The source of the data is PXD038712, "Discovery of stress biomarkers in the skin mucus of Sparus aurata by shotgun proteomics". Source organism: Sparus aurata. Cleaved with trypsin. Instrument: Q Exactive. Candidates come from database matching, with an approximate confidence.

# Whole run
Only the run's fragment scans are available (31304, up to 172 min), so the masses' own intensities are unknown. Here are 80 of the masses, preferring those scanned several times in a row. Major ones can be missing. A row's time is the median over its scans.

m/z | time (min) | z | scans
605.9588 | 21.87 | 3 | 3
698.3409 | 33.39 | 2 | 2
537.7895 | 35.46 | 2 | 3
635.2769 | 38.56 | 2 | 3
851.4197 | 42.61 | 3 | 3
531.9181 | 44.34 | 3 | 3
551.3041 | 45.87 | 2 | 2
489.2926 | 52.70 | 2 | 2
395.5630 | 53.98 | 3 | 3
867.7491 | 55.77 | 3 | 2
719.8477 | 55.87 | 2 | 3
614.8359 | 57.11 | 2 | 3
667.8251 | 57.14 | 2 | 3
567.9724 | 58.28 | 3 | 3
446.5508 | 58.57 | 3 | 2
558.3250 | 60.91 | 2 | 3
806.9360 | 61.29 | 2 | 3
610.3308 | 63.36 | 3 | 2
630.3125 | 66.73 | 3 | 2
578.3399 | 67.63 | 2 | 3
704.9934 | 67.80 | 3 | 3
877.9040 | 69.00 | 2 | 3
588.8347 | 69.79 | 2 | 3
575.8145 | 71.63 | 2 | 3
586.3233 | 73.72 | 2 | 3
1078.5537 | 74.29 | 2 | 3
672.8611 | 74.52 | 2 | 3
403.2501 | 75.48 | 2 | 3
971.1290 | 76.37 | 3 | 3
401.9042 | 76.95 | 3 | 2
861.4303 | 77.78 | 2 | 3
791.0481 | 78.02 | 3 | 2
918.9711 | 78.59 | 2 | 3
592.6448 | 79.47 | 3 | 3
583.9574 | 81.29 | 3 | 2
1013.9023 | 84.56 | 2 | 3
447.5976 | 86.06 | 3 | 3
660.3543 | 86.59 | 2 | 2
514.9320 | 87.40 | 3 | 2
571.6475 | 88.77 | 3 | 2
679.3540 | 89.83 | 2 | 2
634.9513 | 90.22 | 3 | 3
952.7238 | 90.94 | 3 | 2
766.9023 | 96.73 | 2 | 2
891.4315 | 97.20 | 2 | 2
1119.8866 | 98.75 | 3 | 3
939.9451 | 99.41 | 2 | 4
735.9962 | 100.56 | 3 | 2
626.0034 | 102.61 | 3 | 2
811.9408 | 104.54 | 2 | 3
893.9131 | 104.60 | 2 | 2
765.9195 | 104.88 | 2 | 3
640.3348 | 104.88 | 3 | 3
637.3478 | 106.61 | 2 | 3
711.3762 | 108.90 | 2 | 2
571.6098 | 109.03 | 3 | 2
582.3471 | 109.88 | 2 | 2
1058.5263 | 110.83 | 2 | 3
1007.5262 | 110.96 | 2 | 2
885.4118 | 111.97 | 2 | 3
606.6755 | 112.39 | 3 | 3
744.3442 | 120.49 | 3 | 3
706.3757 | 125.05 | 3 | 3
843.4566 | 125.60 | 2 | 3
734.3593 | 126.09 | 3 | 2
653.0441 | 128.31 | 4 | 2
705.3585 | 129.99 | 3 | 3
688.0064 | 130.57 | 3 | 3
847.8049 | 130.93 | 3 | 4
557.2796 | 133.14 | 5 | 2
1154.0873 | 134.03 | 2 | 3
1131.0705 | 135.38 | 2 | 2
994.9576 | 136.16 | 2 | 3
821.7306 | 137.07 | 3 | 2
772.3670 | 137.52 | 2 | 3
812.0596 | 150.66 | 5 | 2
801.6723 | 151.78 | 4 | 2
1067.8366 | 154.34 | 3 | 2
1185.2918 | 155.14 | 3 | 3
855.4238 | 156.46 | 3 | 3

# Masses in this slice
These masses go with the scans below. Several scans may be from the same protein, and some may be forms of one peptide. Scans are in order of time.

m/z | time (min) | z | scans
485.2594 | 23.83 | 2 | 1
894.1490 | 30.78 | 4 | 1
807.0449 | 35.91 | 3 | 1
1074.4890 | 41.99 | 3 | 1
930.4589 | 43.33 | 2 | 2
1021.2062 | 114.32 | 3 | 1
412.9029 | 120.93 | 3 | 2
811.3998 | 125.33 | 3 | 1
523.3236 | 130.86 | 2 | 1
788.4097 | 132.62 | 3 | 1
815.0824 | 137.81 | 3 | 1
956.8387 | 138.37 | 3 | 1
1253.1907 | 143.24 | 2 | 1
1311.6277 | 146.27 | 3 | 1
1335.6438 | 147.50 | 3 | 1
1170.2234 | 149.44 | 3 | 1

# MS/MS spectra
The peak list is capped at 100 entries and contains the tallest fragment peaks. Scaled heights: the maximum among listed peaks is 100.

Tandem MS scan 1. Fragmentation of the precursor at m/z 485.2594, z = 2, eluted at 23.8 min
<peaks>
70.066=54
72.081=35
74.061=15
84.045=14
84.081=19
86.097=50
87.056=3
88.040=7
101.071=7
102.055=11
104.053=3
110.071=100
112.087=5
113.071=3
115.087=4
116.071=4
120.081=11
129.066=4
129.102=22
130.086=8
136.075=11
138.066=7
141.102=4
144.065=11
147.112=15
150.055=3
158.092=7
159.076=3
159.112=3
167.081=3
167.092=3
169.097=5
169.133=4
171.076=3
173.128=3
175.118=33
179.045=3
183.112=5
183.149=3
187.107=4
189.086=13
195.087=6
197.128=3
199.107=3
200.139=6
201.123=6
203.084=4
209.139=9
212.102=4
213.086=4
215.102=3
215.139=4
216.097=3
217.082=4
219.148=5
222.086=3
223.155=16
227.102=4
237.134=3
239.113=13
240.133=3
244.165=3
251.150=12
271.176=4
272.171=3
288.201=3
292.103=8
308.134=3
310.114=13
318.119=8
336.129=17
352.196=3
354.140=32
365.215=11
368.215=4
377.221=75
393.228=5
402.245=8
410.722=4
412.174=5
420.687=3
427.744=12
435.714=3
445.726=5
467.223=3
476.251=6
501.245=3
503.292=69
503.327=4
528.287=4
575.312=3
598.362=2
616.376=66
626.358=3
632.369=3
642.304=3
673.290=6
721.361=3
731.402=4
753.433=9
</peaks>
Likeliest peptide: DTHITNLR
Posterior probability: 0.99
Identified fragments: 74.061 (imm T); 86.097 (imm L/I); 87.056 (imm N); 88.040 (a1); 110.071 (imm H); 112.087 (imm R-NH3); 158.092 (y1-NH3); 175.118 (y1); 189.086 (a2); 197.128 (IT-H2O internal); 215.139 (IT internal); 216.097 (TN internal); 217.082 (b2); 223.155 (HI-CO internal); 239.113 (TH internal); 251.150 (HI internal); 271.176 (y2-NH3); 288.201 (y2); 336.129 (b3-H2O); 352.196 (THI internal); 354.140 (b3); 368.215 (y6-H2O++); 377.221 (y6++); 402.245 (y3); 427.744 (y7++); 467.223 (b4); 476.251 (p-H2O++); 503.292 (y4); 598.362 (y5-H2O); 616.376 (y5); 753.433 (y6)

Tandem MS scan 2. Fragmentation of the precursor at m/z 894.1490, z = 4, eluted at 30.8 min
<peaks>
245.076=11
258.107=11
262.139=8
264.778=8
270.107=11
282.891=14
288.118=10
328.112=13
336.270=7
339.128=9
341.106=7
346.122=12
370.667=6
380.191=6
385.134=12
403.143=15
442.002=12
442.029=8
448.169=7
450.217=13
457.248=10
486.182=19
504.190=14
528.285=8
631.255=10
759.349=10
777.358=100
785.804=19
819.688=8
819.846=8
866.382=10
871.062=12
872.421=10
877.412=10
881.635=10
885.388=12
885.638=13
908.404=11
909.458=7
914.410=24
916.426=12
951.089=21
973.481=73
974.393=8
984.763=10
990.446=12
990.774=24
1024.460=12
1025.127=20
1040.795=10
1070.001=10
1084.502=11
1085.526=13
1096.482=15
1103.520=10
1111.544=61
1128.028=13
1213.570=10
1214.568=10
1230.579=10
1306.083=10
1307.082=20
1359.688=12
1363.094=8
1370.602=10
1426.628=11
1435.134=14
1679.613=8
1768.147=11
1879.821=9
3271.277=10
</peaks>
Likeliest peptide: GTEDTTTQENNEDGHIEETNKQEPVPETSTDK
Posterior probability: 0.90
Identified fragments: 262.139 (y2); 270.107 (b3-H2O); 288.118 (b3); 328.112 (TED-H2O internal); 346.122 (TED internal); 380.191 (HIE internal); 385.134 (b4-H2O); 403.143 (b4); 450.217 (y4); 486.182 (b5-H2O); 504.190 (b5); 631.255 (PETSTD internal); 759.349 (y7-H2O); 777.358 (y7); 871.062 (y23+++); 916.426 (y16++); 973.481 (y9); 990.446 (y26+++); 990.774 (y26+++ 13C); 1070.001 (y19++); 1084.502 (y10-H2O); 1230.579 (y11); 1306.083 (y23++); 1370.602 (y24++)

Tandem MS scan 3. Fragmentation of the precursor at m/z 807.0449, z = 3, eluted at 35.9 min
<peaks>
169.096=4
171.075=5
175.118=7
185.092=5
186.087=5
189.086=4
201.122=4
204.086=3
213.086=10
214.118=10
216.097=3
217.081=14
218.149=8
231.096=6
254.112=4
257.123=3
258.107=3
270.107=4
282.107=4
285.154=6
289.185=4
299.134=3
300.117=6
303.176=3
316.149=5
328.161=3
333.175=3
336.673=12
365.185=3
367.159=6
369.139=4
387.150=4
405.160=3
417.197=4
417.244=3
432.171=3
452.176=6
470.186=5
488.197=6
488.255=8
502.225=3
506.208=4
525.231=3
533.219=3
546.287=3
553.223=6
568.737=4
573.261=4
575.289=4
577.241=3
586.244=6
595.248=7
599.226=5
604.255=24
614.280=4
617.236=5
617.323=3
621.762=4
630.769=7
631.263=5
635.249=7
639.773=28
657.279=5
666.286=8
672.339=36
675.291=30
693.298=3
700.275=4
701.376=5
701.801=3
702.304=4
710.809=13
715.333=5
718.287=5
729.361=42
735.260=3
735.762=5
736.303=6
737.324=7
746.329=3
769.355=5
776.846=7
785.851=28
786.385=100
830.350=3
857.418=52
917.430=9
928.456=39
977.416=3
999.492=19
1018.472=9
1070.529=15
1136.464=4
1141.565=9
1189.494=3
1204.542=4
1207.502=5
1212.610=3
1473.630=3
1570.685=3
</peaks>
Likeliest peptide: ETSSTETSQGQAAAAAAAGGPSGQQR
Posterior probability: 0.99
Identified fragments: 171.075 (TS-H2O internal); 175.118 (y1); 185.092 (PS internal); 186.087 (QG internal); 189.086 (TS internal); 213.086 (b2-H2O); 214.118 (AAA internal); 216.097 (SQ internal); 231.096 (b2); 257.123 (QQ internal); 285.154 (AAAA internal); 299.134 (GGPS internal); 300.117 (b3-H2O); 303.176 (y2); 328.161 (y6-NH3++); 336.673 (y6++); 365.185 (y7++); 387.150 (b4-H2O); 405.160 (b4); 488.197 (b5-H2O); 488.255 (y4); 506.208 (b5); 575.289 (y5); 617.236 (b6-H2O); 635.249 (b6); 672.339 (y6); 718.287 (b7-H2O); 729.361 (y7); 736.303 (b7); 769.355 (y8-NH3); 786.385 (y8); 857.418 (y9); 928.456 (y10); 999.492 (y11); 1070.529 (y12); 1136.464 (b11); 1141.565 (y13); 1189.494 (b12-H2O); 1207.502 (b12); 1212.610 (y14); 1473.630 (b16-H2O)
Likely co-fragmented peptide: SEVTSGATDPPGDGETGENAEQAAK/3 at m/z 806.69, with 217.081 (b2); 218.149 (y2); 289.185 (y3); 316.149 (b3); 417.197 (b4); 417.244 (y4); 546.287 (y5); 617.323 (y6); 917.430 (y9); 1018.472 (y10); 1204.542 (y12); 1570.685 (y16)

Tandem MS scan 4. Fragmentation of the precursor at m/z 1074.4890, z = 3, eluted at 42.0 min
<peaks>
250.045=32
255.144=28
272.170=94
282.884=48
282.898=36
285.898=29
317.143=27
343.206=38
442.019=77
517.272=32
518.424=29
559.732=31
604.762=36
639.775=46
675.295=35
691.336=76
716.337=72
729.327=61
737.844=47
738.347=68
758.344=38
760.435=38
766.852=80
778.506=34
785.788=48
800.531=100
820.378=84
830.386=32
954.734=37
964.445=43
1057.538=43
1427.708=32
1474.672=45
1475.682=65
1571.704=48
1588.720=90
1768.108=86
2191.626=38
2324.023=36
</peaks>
Relative to scan 3, the neutral mass is about 802.33 Da heavier. Moved by the same mass, divided by the ion's charge: that scan's y6 to 1474.672 (y14 here), y6++ to 737.844 (y14++ here), y8 to 1588.720 (y16 here).
Likeliest peptide: ETSSTETSQGQAAAAAAAGGPSGQQR(cit)ESSSSAPR
Posterior probability: 0.60
Identified fragments: 255.144 (y2-NH3); 272.170 (y2); 317.143 (TSQ internal); 343.206 (y3); 517.272 (y5); 691.336 (y7); 729.327 (y14-NH3++); 737.844 (y14++); 738.347 (y14++ 13C); 820.378 (y8); 830.386 (y17++); 1474.672 (y14); 1475.682 (y14 13C); 1571.704 (y16-NH3); 1588.720 (y16)

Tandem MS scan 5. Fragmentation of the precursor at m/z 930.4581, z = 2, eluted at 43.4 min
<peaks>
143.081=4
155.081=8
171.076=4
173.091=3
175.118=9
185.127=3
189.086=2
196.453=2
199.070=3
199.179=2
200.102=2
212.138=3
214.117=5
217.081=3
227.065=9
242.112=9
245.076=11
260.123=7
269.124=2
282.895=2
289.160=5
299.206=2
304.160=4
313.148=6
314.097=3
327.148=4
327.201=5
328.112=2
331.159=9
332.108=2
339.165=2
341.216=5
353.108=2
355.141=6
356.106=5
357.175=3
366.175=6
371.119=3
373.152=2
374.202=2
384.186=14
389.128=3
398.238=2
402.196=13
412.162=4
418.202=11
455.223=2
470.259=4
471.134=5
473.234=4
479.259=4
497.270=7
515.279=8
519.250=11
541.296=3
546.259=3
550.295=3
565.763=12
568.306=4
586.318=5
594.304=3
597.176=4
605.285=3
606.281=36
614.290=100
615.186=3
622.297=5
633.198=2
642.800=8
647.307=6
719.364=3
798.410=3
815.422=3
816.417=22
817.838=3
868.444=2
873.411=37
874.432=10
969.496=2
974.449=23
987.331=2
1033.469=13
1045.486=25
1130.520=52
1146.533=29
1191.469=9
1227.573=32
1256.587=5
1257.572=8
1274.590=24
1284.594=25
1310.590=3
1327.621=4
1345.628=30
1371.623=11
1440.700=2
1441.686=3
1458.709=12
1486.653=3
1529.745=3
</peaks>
Likeliest peptide: STAAALAQTATPETQENR
Posterior probability: 0.99
Identified fragments: 171.076 (b2-H2O); 175.118 (y1); 189.086 (b2); 214.117 (AAA internal); 242.112 (b3-H2O); 260.123 (b3); 289.160 (y2); 313.148 (b4-H2O); 327.201 (AAAL internal); 331.159 (b4); 374.202 (a5); 384.186 (b5-H2O); 402.196 (b5); 418.202 (y3); 497.270 (b6-H2O); 515.279 (b6); 546.259 (y4); 568.306 (b7-H2O); 586.318 (b7); 647.307 (y5); 815.422 (b9); 868.444 (b10-H2O); 969.496 (b11-H2O); 974.449 (y8); 1045.486 (y9); 1146.533 (y10); 1256.587 (y11-H2O); 1257.572 (y11-NH3); 1274.590 (y11); 1327.621 (y12-H2O); 1345.628 (y12); 1440.700 (y13-H2O); 1441.686 (y13-NH3); 1458.709 (y13); 1529.745 (y14)

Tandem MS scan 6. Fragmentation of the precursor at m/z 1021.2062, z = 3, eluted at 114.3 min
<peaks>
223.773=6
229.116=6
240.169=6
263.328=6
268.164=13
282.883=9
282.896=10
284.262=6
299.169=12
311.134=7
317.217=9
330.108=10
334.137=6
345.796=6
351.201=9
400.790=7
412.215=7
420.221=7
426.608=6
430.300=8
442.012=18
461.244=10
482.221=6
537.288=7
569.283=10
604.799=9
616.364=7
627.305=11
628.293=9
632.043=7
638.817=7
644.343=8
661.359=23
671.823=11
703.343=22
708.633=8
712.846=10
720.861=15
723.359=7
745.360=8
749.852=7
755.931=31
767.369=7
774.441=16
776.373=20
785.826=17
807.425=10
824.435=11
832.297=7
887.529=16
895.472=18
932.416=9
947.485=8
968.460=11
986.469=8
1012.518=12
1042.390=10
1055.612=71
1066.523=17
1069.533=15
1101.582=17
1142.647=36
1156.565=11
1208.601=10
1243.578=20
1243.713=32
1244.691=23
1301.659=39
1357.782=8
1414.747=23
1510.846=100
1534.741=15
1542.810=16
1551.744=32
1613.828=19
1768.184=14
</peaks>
Likeliest peptide: FPSNSPVTHVAANTQPGLTSPAIITVTANR
Posterior probability: 0.90
Identified fragments: 268.164 (PGL internal); 461.244 (y4); 569.283 (b11++); 604.799 (b12++); 661.359 (y6); 703.343 (b14-H2O++); 755.931 (y15++); 767.369 (b15-H2O++); 774.441 (y7); 776.373 (b15++); 887.529 (y8); 1055.612 (y10); 1066.523 (b10); 1142.647 (y11); 1208.601 (b12); 1510.846 (y15); 1551.744 (b15)

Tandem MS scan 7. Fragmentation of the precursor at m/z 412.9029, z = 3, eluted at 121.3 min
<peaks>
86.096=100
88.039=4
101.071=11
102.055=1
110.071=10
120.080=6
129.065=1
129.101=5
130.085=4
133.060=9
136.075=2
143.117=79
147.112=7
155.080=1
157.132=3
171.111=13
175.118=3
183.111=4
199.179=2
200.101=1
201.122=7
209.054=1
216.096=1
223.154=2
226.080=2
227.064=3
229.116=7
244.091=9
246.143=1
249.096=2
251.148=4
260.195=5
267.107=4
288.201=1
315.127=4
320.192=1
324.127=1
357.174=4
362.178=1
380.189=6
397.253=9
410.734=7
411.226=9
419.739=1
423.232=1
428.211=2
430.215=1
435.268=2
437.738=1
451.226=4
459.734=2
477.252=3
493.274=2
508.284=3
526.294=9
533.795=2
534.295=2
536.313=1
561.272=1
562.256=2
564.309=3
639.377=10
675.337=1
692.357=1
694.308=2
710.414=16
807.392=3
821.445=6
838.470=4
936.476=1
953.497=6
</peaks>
Likeliest peptide: GLLDQALEHLK
Posterior probability: 0.99
Identified fragments: 86.096 (imm L/I); 88.039 (imm D); 101.071 (imm Q); 102.055 (imm E); 110.071 (imm H); 129.101 (y1-H2O); 130.085 (y1-NH3); 143.117 (a2); 147.112 (y1); 171.111 (b2); 200.101 (QA internal); 201.122 (LD-CO internal); 216.096 (DQ-CO internal); 223.154 (HL-CO internal); 229.116 (LD internal); 244.091 (DQ internal); 249.096 (EH-H2O internal); 251.148 (HL internal); 260.195 (y2); 267.107 (EH internal); 315.127 (DQA internal); 320.192 (y5++); 357.174 (LDQ internal); 362.178 (LEH-H2O internal); 380.189 (LEH internal); 397.253 (y3); 410.734 (y7-H2O++); 411.226 (y7-NH3++); 419.739 (y7++); 428.211 (LDQA internal); 451.226 (ALEH internal); 477.252 (y8++); 493.274 (LEHL internal); 508.284 (y4-H2O); 526.294 (y4); 533.795 (y9++); 534.295 (y9++ 13C); 639.377 (y5); 710.414 (y6); 821.445 (y7-NH3); 838.470 (y7); 936.476 (y8-NH3); 953.497 (y8)

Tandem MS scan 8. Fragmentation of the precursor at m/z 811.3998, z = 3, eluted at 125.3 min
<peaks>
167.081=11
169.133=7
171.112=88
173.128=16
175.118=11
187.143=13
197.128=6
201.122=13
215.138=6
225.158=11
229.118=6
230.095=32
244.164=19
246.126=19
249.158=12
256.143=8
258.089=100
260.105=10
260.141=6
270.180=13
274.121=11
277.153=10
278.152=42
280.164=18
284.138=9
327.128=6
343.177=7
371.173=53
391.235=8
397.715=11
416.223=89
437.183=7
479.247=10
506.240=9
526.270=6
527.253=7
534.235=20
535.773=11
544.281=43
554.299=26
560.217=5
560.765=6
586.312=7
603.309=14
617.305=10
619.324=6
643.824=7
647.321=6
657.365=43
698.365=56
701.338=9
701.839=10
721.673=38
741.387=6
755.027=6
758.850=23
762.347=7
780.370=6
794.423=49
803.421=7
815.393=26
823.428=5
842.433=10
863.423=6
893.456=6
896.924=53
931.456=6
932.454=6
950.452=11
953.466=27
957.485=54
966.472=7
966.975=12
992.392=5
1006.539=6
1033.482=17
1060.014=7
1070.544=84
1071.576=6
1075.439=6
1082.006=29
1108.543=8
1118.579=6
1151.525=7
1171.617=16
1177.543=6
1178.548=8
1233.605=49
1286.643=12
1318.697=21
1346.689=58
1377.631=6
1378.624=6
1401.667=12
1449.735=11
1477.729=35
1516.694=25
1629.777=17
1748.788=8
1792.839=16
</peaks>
Likeliest peptide: AVVPC(cam)IYLDDDTIYHLQPSGR
Posterior probability: 0.99
Identified fragments: 171.112 (b2); 175.118 (y1); 270.180 (b3); 371.173 (PC(cam)I internal); 397.715 (y7++); 416.223 (y4); 437.183 (C(cam)IY internal); 479.247 (y8++); 526.270 (y5-H2O); 527.253 (y5-NH3); 534.235 (PC(cam)IY internal); 544.281 (y5); 586.312 (y10++); 643.824 (y11++); 647.321 (PC(cam)IYL internal); 657.365 (y6); 701.338 (y12++); 701.839 (y12++ 13C); 721.673 (y18+++); 758.850 (y13++); 762.347 (PC(cam)IYLD internal); 794.423 (y7); 815.393 (y14++); 896.924 (y15++); 953.466 (y16++); 957.485 (y8); 1033.482 (y17++); 1082.006 (y18++); 1171.617 (y10); 1286.643 (y11); 1401.667 (y12); 1516.694 (y13); 1629.777 (y14); 1792.839 (y15)

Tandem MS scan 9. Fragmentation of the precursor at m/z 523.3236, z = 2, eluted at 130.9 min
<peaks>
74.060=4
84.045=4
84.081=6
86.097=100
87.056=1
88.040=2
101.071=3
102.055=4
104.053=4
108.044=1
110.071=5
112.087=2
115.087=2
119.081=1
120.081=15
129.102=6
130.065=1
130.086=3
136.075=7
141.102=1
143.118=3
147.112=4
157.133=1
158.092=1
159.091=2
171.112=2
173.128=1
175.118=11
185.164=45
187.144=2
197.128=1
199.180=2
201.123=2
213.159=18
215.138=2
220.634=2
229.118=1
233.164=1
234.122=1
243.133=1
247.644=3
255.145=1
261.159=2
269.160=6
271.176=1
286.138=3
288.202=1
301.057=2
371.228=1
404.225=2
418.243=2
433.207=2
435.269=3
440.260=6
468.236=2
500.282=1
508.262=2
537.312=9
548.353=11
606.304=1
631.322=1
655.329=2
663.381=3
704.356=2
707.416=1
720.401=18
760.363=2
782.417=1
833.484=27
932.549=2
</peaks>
Likeliest peptide: LVIGDIFIR
Posterior probability: 0.99
Identified fragments: 86.097 (imm L/I); 88.040 (imm D); 112.087 (imm R-NH3); 120.081 (imm F); 143.118 (IG-CO internal); 158.092 (y1-NH3); 171.112 (IG internal); 175.118 (y1); 185.164 (a2); 201.123 (DI-CO internal); 213.159 (b2); 229.118 (DI internal); 233.164 (IF-CO internal); 261.159 (IF internal); 271.176 (y2-NH3); 286.138 (IGD internal); 288.202 (y2); 418.243 (y3-NH3); 433.207 (GDIF internal); 435.269 (y3); 548.353 (y4); 663.381 (y5); 720.401 (y6); 833.484 (y7); 932.549 (y8)

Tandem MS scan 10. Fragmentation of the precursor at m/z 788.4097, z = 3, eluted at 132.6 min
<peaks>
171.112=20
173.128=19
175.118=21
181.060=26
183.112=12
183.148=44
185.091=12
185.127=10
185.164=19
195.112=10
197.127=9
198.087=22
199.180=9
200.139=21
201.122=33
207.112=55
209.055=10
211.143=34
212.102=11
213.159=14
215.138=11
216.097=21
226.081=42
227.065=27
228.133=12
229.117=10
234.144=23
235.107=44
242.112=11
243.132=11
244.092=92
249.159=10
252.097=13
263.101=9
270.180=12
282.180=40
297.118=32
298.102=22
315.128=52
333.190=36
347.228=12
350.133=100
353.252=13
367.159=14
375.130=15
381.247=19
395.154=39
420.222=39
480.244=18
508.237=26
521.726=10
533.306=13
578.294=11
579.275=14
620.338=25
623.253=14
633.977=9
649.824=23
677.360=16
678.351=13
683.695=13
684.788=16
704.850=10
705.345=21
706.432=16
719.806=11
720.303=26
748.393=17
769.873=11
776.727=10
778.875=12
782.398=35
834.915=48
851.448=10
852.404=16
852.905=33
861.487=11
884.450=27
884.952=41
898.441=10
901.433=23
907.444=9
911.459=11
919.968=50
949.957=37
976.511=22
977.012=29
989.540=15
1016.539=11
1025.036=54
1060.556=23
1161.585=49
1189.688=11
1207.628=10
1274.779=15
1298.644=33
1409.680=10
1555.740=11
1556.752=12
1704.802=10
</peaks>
Likeliest peptide: QDAPLAVLEQHGDQLQSLSWK
Posterior probability: 0.90
Identified fragments: 171.112 (AV internal); 173.128 (SL-CO internal); 183.112 (SL-H2O internal); 183.148 (PL-CO internal); 185.127 (LA internal); 185.164 (VL-CO internal); 201.122 (SL internal); 211.143 (PL internal); 213.159 (VL internal); 215.138 (LE-CO internal); 216.097 (a2); 226.081 (b2-H2O); 227.065 (b2-NH3); 243.132 (LE internal); 244.092 (b2); 282.180 (APL internal); 297.118 (b3-H2O); 298.102 (b3-NH3); 315.128 (b3); 333.190 (y2); 381.247 (PLAV internal); 395.154 (b4-NH3); 420.222 (y3); 508.237 (b5-NH3); 533.306 (y4); 578.294 (b6-H2O); 579.275 (b6-NH3); 620.338 (y5); 649.824 (y11++); 677.360 (b7-H2O); 683.695 (y18+++); 704.850 (y12-H2O++); 705.345 (y12-NH3++); 748.393 (y6); 782.398 (p-H2O+++); 834.915 (y14++); 861.487 (y7); 884.450 (y15++); 884.952 (y15++ 13C); 907.444 (b17-NH3++); 911.459 (y16-NH3++); 919.968 (y16++); 976.511 (y17++); 977.012 (y17++ 13C); 989.540 (y8); 1025.036 (y18++); 1060.556 (y19++); 1161.585 (y10); 1298.644 (y11); 1409.680 (y12-NH3); 1555.740 (y13); 1556.752 (y13 13C)

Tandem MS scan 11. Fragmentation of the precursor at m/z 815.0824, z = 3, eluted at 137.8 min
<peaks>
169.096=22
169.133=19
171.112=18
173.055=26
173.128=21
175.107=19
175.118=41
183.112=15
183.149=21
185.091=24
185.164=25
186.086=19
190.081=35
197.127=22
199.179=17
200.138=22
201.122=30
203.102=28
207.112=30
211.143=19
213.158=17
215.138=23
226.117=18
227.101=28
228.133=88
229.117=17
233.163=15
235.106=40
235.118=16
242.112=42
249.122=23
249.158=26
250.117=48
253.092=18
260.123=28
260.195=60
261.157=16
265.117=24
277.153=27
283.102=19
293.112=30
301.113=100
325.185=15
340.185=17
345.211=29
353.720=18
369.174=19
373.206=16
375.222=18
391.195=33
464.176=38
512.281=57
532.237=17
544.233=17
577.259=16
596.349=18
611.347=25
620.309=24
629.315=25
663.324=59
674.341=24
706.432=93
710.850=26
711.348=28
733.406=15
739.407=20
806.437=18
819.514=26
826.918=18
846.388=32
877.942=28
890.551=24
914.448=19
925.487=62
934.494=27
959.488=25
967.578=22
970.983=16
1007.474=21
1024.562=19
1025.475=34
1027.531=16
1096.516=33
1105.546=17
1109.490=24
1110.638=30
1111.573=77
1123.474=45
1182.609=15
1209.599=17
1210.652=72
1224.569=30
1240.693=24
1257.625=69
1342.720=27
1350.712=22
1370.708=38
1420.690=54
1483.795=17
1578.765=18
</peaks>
Likeliest peptide: DGQYLLTGGDGGVVSVWQVHDLK
Posterior probability: 0.99
Identified fragments: 173.055 (b2); 260.195 (y2); 283.102 (b3-H2O); 301.113 (b3); 375.222 (y3); 464.176 (b4); 512.281 (y4); 577.259 (b5); 611.347 (y5); 739.407 (y6); 826.918 (y16++); 925.487 (y7); 1210.652 (y10)

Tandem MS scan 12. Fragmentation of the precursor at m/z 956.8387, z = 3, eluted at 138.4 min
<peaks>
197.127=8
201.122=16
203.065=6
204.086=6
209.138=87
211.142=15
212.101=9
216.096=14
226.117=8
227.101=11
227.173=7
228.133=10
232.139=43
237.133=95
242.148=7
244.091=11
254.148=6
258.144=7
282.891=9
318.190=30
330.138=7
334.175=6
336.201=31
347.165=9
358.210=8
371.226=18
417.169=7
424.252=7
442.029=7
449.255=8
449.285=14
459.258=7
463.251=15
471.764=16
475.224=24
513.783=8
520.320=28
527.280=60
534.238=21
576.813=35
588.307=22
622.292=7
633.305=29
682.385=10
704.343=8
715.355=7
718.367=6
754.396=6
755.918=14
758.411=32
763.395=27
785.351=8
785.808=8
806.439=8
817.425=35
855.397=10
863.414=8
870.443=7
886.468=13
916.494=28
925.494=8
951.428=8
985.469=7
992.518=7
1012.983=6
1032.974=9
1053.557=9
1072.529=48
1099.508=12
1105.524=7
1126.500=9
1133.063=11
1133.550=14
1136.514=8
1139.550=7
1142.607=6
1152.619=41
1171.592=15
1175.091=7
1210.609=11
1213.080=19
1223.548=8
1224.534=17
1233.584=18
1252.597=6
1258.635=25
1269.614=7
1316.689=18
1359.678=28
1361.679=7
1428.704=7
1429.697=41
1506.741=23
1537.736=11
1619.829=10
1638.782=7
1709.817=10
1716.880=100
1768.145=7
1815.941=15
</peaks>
Likeliest peptide: HVVLAPNGHQVPLFTSVDAQGLLGADGR
Posterior probability: 0.99
Identified fragments: 197.127 (VP internal); 209.138 (a2); 211.142 (PL internal); 212.101 (PN internal); 227.173 (LL internal); 228.133 (QV internal); 232.139 (y2); 237.133 (b2); 242.148 (LGA internal); 244.091 (GAD internal); 318.190 (b3-H2O); 330.138 (y3-NH3); 336.201 (b3); 347.165 (y3); 358.210 (PLF internal); 449.285 (b4); 459.258 (PLFT internal); 463.251 (b9++); 475.224 (y5); 520.320 (b5); 527.280 (b10++); 534.238 (PNGHQ internal); 576.813 (b11++); 588.307 (y6); 633.305 (PNGHQV internal); 758.411 (y8); 886.468 (y9); 925.494 (b9); 1053.557 (b10); 1072.529 (y11); 1152.619 (b11); 1171.592 (y12); 1175.091 (y23++); 1210.609 (y24++); 1258.635 (y13); 1316.689 (y26++); 1359.678 (y14); 1506.741 (y15); 1619.829 (y16); 1716.880 (y17); 1815.941 (y18)

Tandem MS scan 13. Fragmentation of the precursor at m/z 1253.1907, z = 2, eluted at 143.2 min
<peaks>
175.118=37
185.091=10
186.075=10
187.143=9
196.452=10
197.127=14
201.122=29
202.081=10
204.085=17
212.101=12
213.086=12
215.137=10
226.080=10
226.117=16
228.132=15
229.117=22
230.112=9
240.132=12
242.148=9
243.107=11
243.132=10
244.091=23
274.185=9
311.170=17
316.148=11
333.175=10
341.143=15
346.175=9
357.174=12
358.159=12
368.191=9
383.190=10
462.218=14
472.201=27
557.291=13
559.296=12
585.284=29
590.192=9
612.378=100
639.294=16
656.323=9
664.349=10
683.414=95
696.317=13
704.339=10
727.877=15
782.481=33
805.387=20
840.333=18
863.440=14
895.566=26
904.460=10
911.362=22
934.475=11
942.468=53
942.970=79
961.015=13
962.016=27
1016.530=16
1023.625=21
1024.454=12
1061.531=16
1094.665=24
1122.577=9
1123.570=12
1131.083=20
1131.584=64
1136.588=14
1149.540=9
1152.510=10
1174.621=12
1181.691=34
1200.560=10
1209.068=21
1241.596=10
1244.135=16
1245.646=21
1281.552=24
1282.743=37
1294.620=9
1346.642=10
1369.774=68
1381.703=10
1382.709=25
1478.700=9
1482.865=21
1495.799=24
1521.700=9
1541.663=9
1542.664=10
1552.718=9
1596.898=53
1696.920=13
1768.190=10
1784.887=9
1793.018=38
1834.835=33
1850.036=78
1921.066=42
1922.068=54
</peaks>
Likeliest peptide: DLENLAGPVNLSTSAQLVAPAAVVR
Posterior probability: 0.99
Identified fragments: 175.118 (y1); 197.127 (PV internal); 201.122 (a2); 215.137 (LE-CO internal); 226.080 (EN-H2O internal); 226.117 (AGP internal); 228.132 (NL internal); 229.117 (b2); 240.132 (APA internal); 242.148 (QL internal); 243.132 (LE internal); 244.091 (EN internal); 274.185 (y2); 311.170 (PVN internal); 357.174 (LEN internal); 358.159 (b3); 368.191 (GPVN internal); 472.201 (b4); 557.291 (a5); 585.284 (b5); 612.378 (y6); 639.294 (b6-NH3); 656.323 (b6); 683.414 (y7); 696.317 (b7-NH3); 782.481 (y8); 895.566 (y9); 1023.625 (y10); 1094.665 (y11); 1136.588 (b11); 1181.691 (y12); 1282.743 (y13); 1369.774 (y14); 1482.865 (y15); 1596.898 (y16); 1793.018 (y18); 1850.036 (y19); 1921.066 (y20); 1922.068 (y20 13C)

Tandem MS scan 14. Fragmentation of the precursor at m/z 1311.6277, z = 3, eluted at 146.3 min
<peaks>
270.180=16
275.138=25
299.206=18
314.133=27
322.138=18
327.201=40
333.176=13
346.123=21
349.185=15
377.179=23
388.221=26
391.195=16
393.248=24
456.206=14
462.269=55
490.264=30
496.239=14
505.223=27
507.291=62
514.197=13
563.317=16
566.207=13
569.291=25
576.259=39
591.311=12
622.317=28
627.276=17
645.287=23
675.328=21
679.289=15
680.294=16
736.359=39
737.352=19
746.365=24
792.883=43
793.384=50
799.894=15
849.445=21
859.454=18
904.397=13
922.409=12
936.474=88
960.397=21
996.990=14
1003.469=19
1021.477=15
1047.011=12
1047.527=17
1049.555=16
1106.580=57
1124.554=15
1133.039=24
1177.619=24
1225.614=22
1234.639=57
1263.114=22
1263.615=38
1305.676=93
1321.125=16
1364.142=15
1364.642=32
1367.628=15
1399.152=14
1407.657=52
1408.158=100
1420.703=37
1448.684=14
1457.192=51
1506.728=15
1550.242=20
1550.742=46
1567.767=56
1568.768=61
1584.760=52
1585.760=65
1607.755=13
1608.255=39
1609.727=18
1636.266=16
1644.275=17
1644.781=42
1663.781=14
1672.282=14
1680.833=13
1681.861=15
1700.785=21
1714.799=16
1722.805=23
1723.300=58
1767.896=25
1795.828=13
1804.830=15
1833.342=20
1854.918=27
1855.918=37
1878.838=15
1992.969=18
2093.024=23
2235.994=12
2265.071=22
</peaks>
Likeliest peptide: LPDTSMPTIQNSVN(deam)VVDFSWDPFDTHQLAVAGDDAK picked at isotope +1
Posterior probability: 0.60
Other possibilities: LPDTSMPTIQN(deam)SVNVVDFSWDPFDTHQLAVAGDDAK picked at isotope +1 (0.15); LPDTSMPTIQNSVNVVDFSWDPFDTHQLAVAGDDAK picked at isotope +2 (0.05)
The 1 Da shift has two readings: isotope or deamidation.
Identified fragments (first sequence): 333.176 (y3); 496.239 (b5-H2O); 505.223 (y5); 576.259 (y6); 627.276 (b6-H2O); 645.287 (b6); 675.328 (y7); 746.365 (y8); 792.883 (y15++); 793.384 (y15++ 13C); 859.454 (y9); 1225.614 (y12); 1367.628 (y25++); 1584.760 (y15); 1585.760 (y15 13C); 1644.275 (y30++); 1644.781 (y30++ 13C); 1700.785 (y31-H2O++); 1795.828 (b17-NH3)

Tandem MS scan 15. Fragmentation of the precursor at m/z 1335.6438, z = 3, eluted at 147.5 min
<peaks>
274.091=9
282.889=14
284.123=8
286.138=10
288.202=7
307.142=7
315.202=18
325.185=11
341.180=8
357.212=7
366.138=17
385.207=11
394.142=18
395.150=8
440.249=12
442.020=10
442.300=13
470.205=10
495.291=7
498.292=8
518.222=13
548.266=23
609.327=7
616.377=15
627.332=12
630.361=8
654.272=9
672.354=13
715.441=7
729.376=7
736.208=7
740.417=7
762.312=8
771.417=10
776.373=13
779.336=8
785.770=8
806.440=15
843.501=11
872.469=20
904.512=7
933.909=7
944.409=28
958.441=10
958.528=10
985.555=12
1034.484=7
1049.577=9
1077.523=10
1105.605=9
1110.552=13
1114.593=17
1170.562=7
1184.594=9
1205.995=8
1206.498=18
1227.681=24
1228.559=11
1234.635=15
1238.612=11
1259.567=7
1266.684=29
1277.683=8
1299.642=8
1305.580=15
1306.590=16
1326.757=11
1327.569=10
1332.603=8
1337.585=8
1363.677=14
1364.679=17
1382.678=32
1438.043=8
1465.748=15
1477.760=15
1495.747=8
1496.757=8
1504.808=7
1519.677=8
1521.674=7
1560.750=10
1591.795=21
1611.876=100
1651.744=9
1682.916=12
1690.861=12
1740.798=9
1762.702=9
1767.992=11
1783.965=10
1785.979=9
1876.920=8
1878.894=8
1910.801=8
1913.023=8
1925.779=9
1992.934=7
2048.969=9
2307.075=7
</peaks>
Likeliest peptide: TISGVSQSSETMESINGPSAEETAPSTVIELTVDELAPK
Posterior probability: 0.90
Identified fragments: 286.138 (PST internal); 315.202 (y3); 341.180 (b4-H2O); 357.212 (ISGV internal); 385.207 (PSTV internal); 440.249 (b5-H2O); 498.292 (PSTVI internal); 627.332 (PSTVIE internal); 672.354 (y6); 771.417 (y7); 806.440 (y15++); 872.469 (y8); 958.441 (b10-H2O); 985.555 (y9); 1114.593 (y10); 1227.681 (y11); 1326.757 (y12); 1337.585 (b13); 1519.677 (b15-H2O); 1611.876 (y15); 1651.744 (b16); 1682.916 (y16); 1783.965 (y17); 1913.023 (y18)

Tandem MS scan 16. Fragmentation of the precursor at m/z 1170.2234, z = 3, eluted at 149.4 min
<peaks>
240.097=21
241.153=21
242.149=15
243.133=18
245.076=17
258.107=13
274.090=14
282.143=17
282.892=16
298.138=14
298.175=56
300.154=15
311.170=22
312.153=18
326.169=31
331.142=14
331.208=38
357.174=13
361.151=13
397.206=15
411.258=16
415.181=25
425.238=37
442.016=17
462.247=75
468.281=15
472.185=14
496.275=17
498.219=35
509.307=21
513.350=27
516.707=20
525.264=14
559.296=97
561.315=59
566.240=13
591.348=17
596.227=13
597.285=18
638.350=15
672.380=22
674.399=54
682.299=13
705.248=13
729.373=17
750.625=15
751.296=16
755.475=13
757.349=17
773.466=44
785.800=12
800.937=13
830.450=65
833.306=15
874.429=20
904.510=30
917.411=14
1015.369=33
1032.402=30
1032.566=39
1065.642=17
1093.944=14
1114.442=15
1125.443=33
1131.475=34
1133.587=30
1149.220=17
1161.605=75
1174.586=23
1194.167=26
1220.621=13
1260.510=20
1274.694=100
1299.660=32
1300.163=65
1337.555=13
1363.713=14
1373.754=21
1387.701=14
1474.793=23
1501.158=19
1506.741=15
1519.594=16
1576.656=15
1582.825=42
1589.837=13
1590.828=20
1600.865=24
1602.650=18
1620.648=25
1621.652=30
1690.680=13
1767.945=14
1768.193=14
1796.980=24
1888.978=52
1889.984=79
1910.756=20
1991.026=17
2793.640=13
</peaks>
Likeliest peptide: QAGADC(cam)TEQAVEC(cam)VTPTTDTVLEQMVLVMGVR
Posterior probability: 0.99
Identified fragments: 240.097 (b3-NH3); 282.143 (AVE-H2O internal); 298.175 (VTP internal); 300.154 (AVE internal); 331.208 (y3); 361.151 (C(cam)VT internal); 415.181 (PTTD internal); 462.247 (y4); 561.315 (y5); 674.399 (y6); 773.466 (y7); 833.306 (b8); 904.510 (y8); 1015.369 (b10-NH3); 1032.402 (b10); 1032.566 (y9); 1114.442 (b11-NH3); 1131.475 (b11); 1161.605 (y10); 1260.510 (b12); 1274.694 (y11); 1373.754 (y12); 1474.793 (y13); 1519.594 (b14); 1589.837 (y14); 1590.828 (y14 13C); 1602.650 (b15-H2O); 1620.648 (b15); 1621.652 (b15 13C); 1888.978 (y17); 1889.984 (y17 13C)

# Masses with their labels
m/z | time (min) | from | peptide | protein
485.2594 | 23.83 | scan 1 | DTHITNLR | CORO7
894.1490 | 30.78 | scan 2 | GTEDTTTQENNEDGHIEETNKQEPVPETSTDK | LRBA
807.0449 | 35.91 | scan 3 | ETSSTETSQGQAAAAAAAGGPSGQQR | a variant or close relative of LRBA
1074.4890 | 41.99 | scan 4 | ETSSTETSQGQAAAAAAAGGPSGQQR(cit)ESSSSAPR (uncertain) | a variant or close relative of LRBA, if the peptide is right
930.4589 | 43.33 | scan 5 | STAAALAQTATPETQENR | FECH
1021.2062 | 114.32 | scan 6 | FPSNSPVTHVAANTQPGLTSPAIITVTANR | LRBA
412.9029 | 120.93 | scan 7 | GLLDQALEHLK | si:ch211-166a6.5
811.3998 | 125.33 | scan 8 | AVVPC(cam)IYLDDDTIYHLQPSGR | MAT2A
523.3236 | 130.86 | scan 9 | LVIGDIFIR | si:ch211-166a6.5
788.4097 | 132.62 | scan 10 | QDAPLAVLEQHGDQLQSLSWK | CORO7
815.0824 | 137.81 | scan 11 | DGQYLLTGGDGGVVSVWQVHDLK | LRBA
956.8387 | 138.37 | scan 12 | HVVLAPNGHQVPLFTSVDAQGLLGADGR | si:ch211-166a6.5
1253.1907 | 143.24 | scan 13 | DLENLAGPVNLSTSAQLVAPAAVVR | LRBA
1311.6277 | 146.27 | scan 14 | LPDTSMPTIQNSVN(deam)VVDFSWDPFDTHQLAVAGDDAK picked at isotope +1 (uncertain) | CORO7
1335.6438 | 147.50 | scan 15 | TISGVSQSSETMESINGPSAEETAPSTVIELTVDELAPK | LRBA
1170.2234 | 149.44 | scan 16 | QAGADC(cam)TEQAVEC(cam)VTPTTDTVLEQMVLVMGVR | si:ch211-166a6.5

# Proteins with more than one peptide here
- Scans 1, 10 and 14: 3 peptides of Coronin (CORO7, A0A671Y994). These scans cover residues 160-180, 488-495 and 537-572 of its 930 residues.
- Scans 2, 3, 6, 11, 13 and 15: 6 peptides of Neurobeachin (LRBA, A0A671U652) or of its close relatives. Scan 4 may belong here too.
- Scans 7, 9, 12 and 16: 4 peptides of Clustered mitochondria protein homolog (si:ch211-166a6.5, A0A671VX12). These scans cover residues 527-554, 784-792, 961-971 and 1175-1206 of its 1405 residues.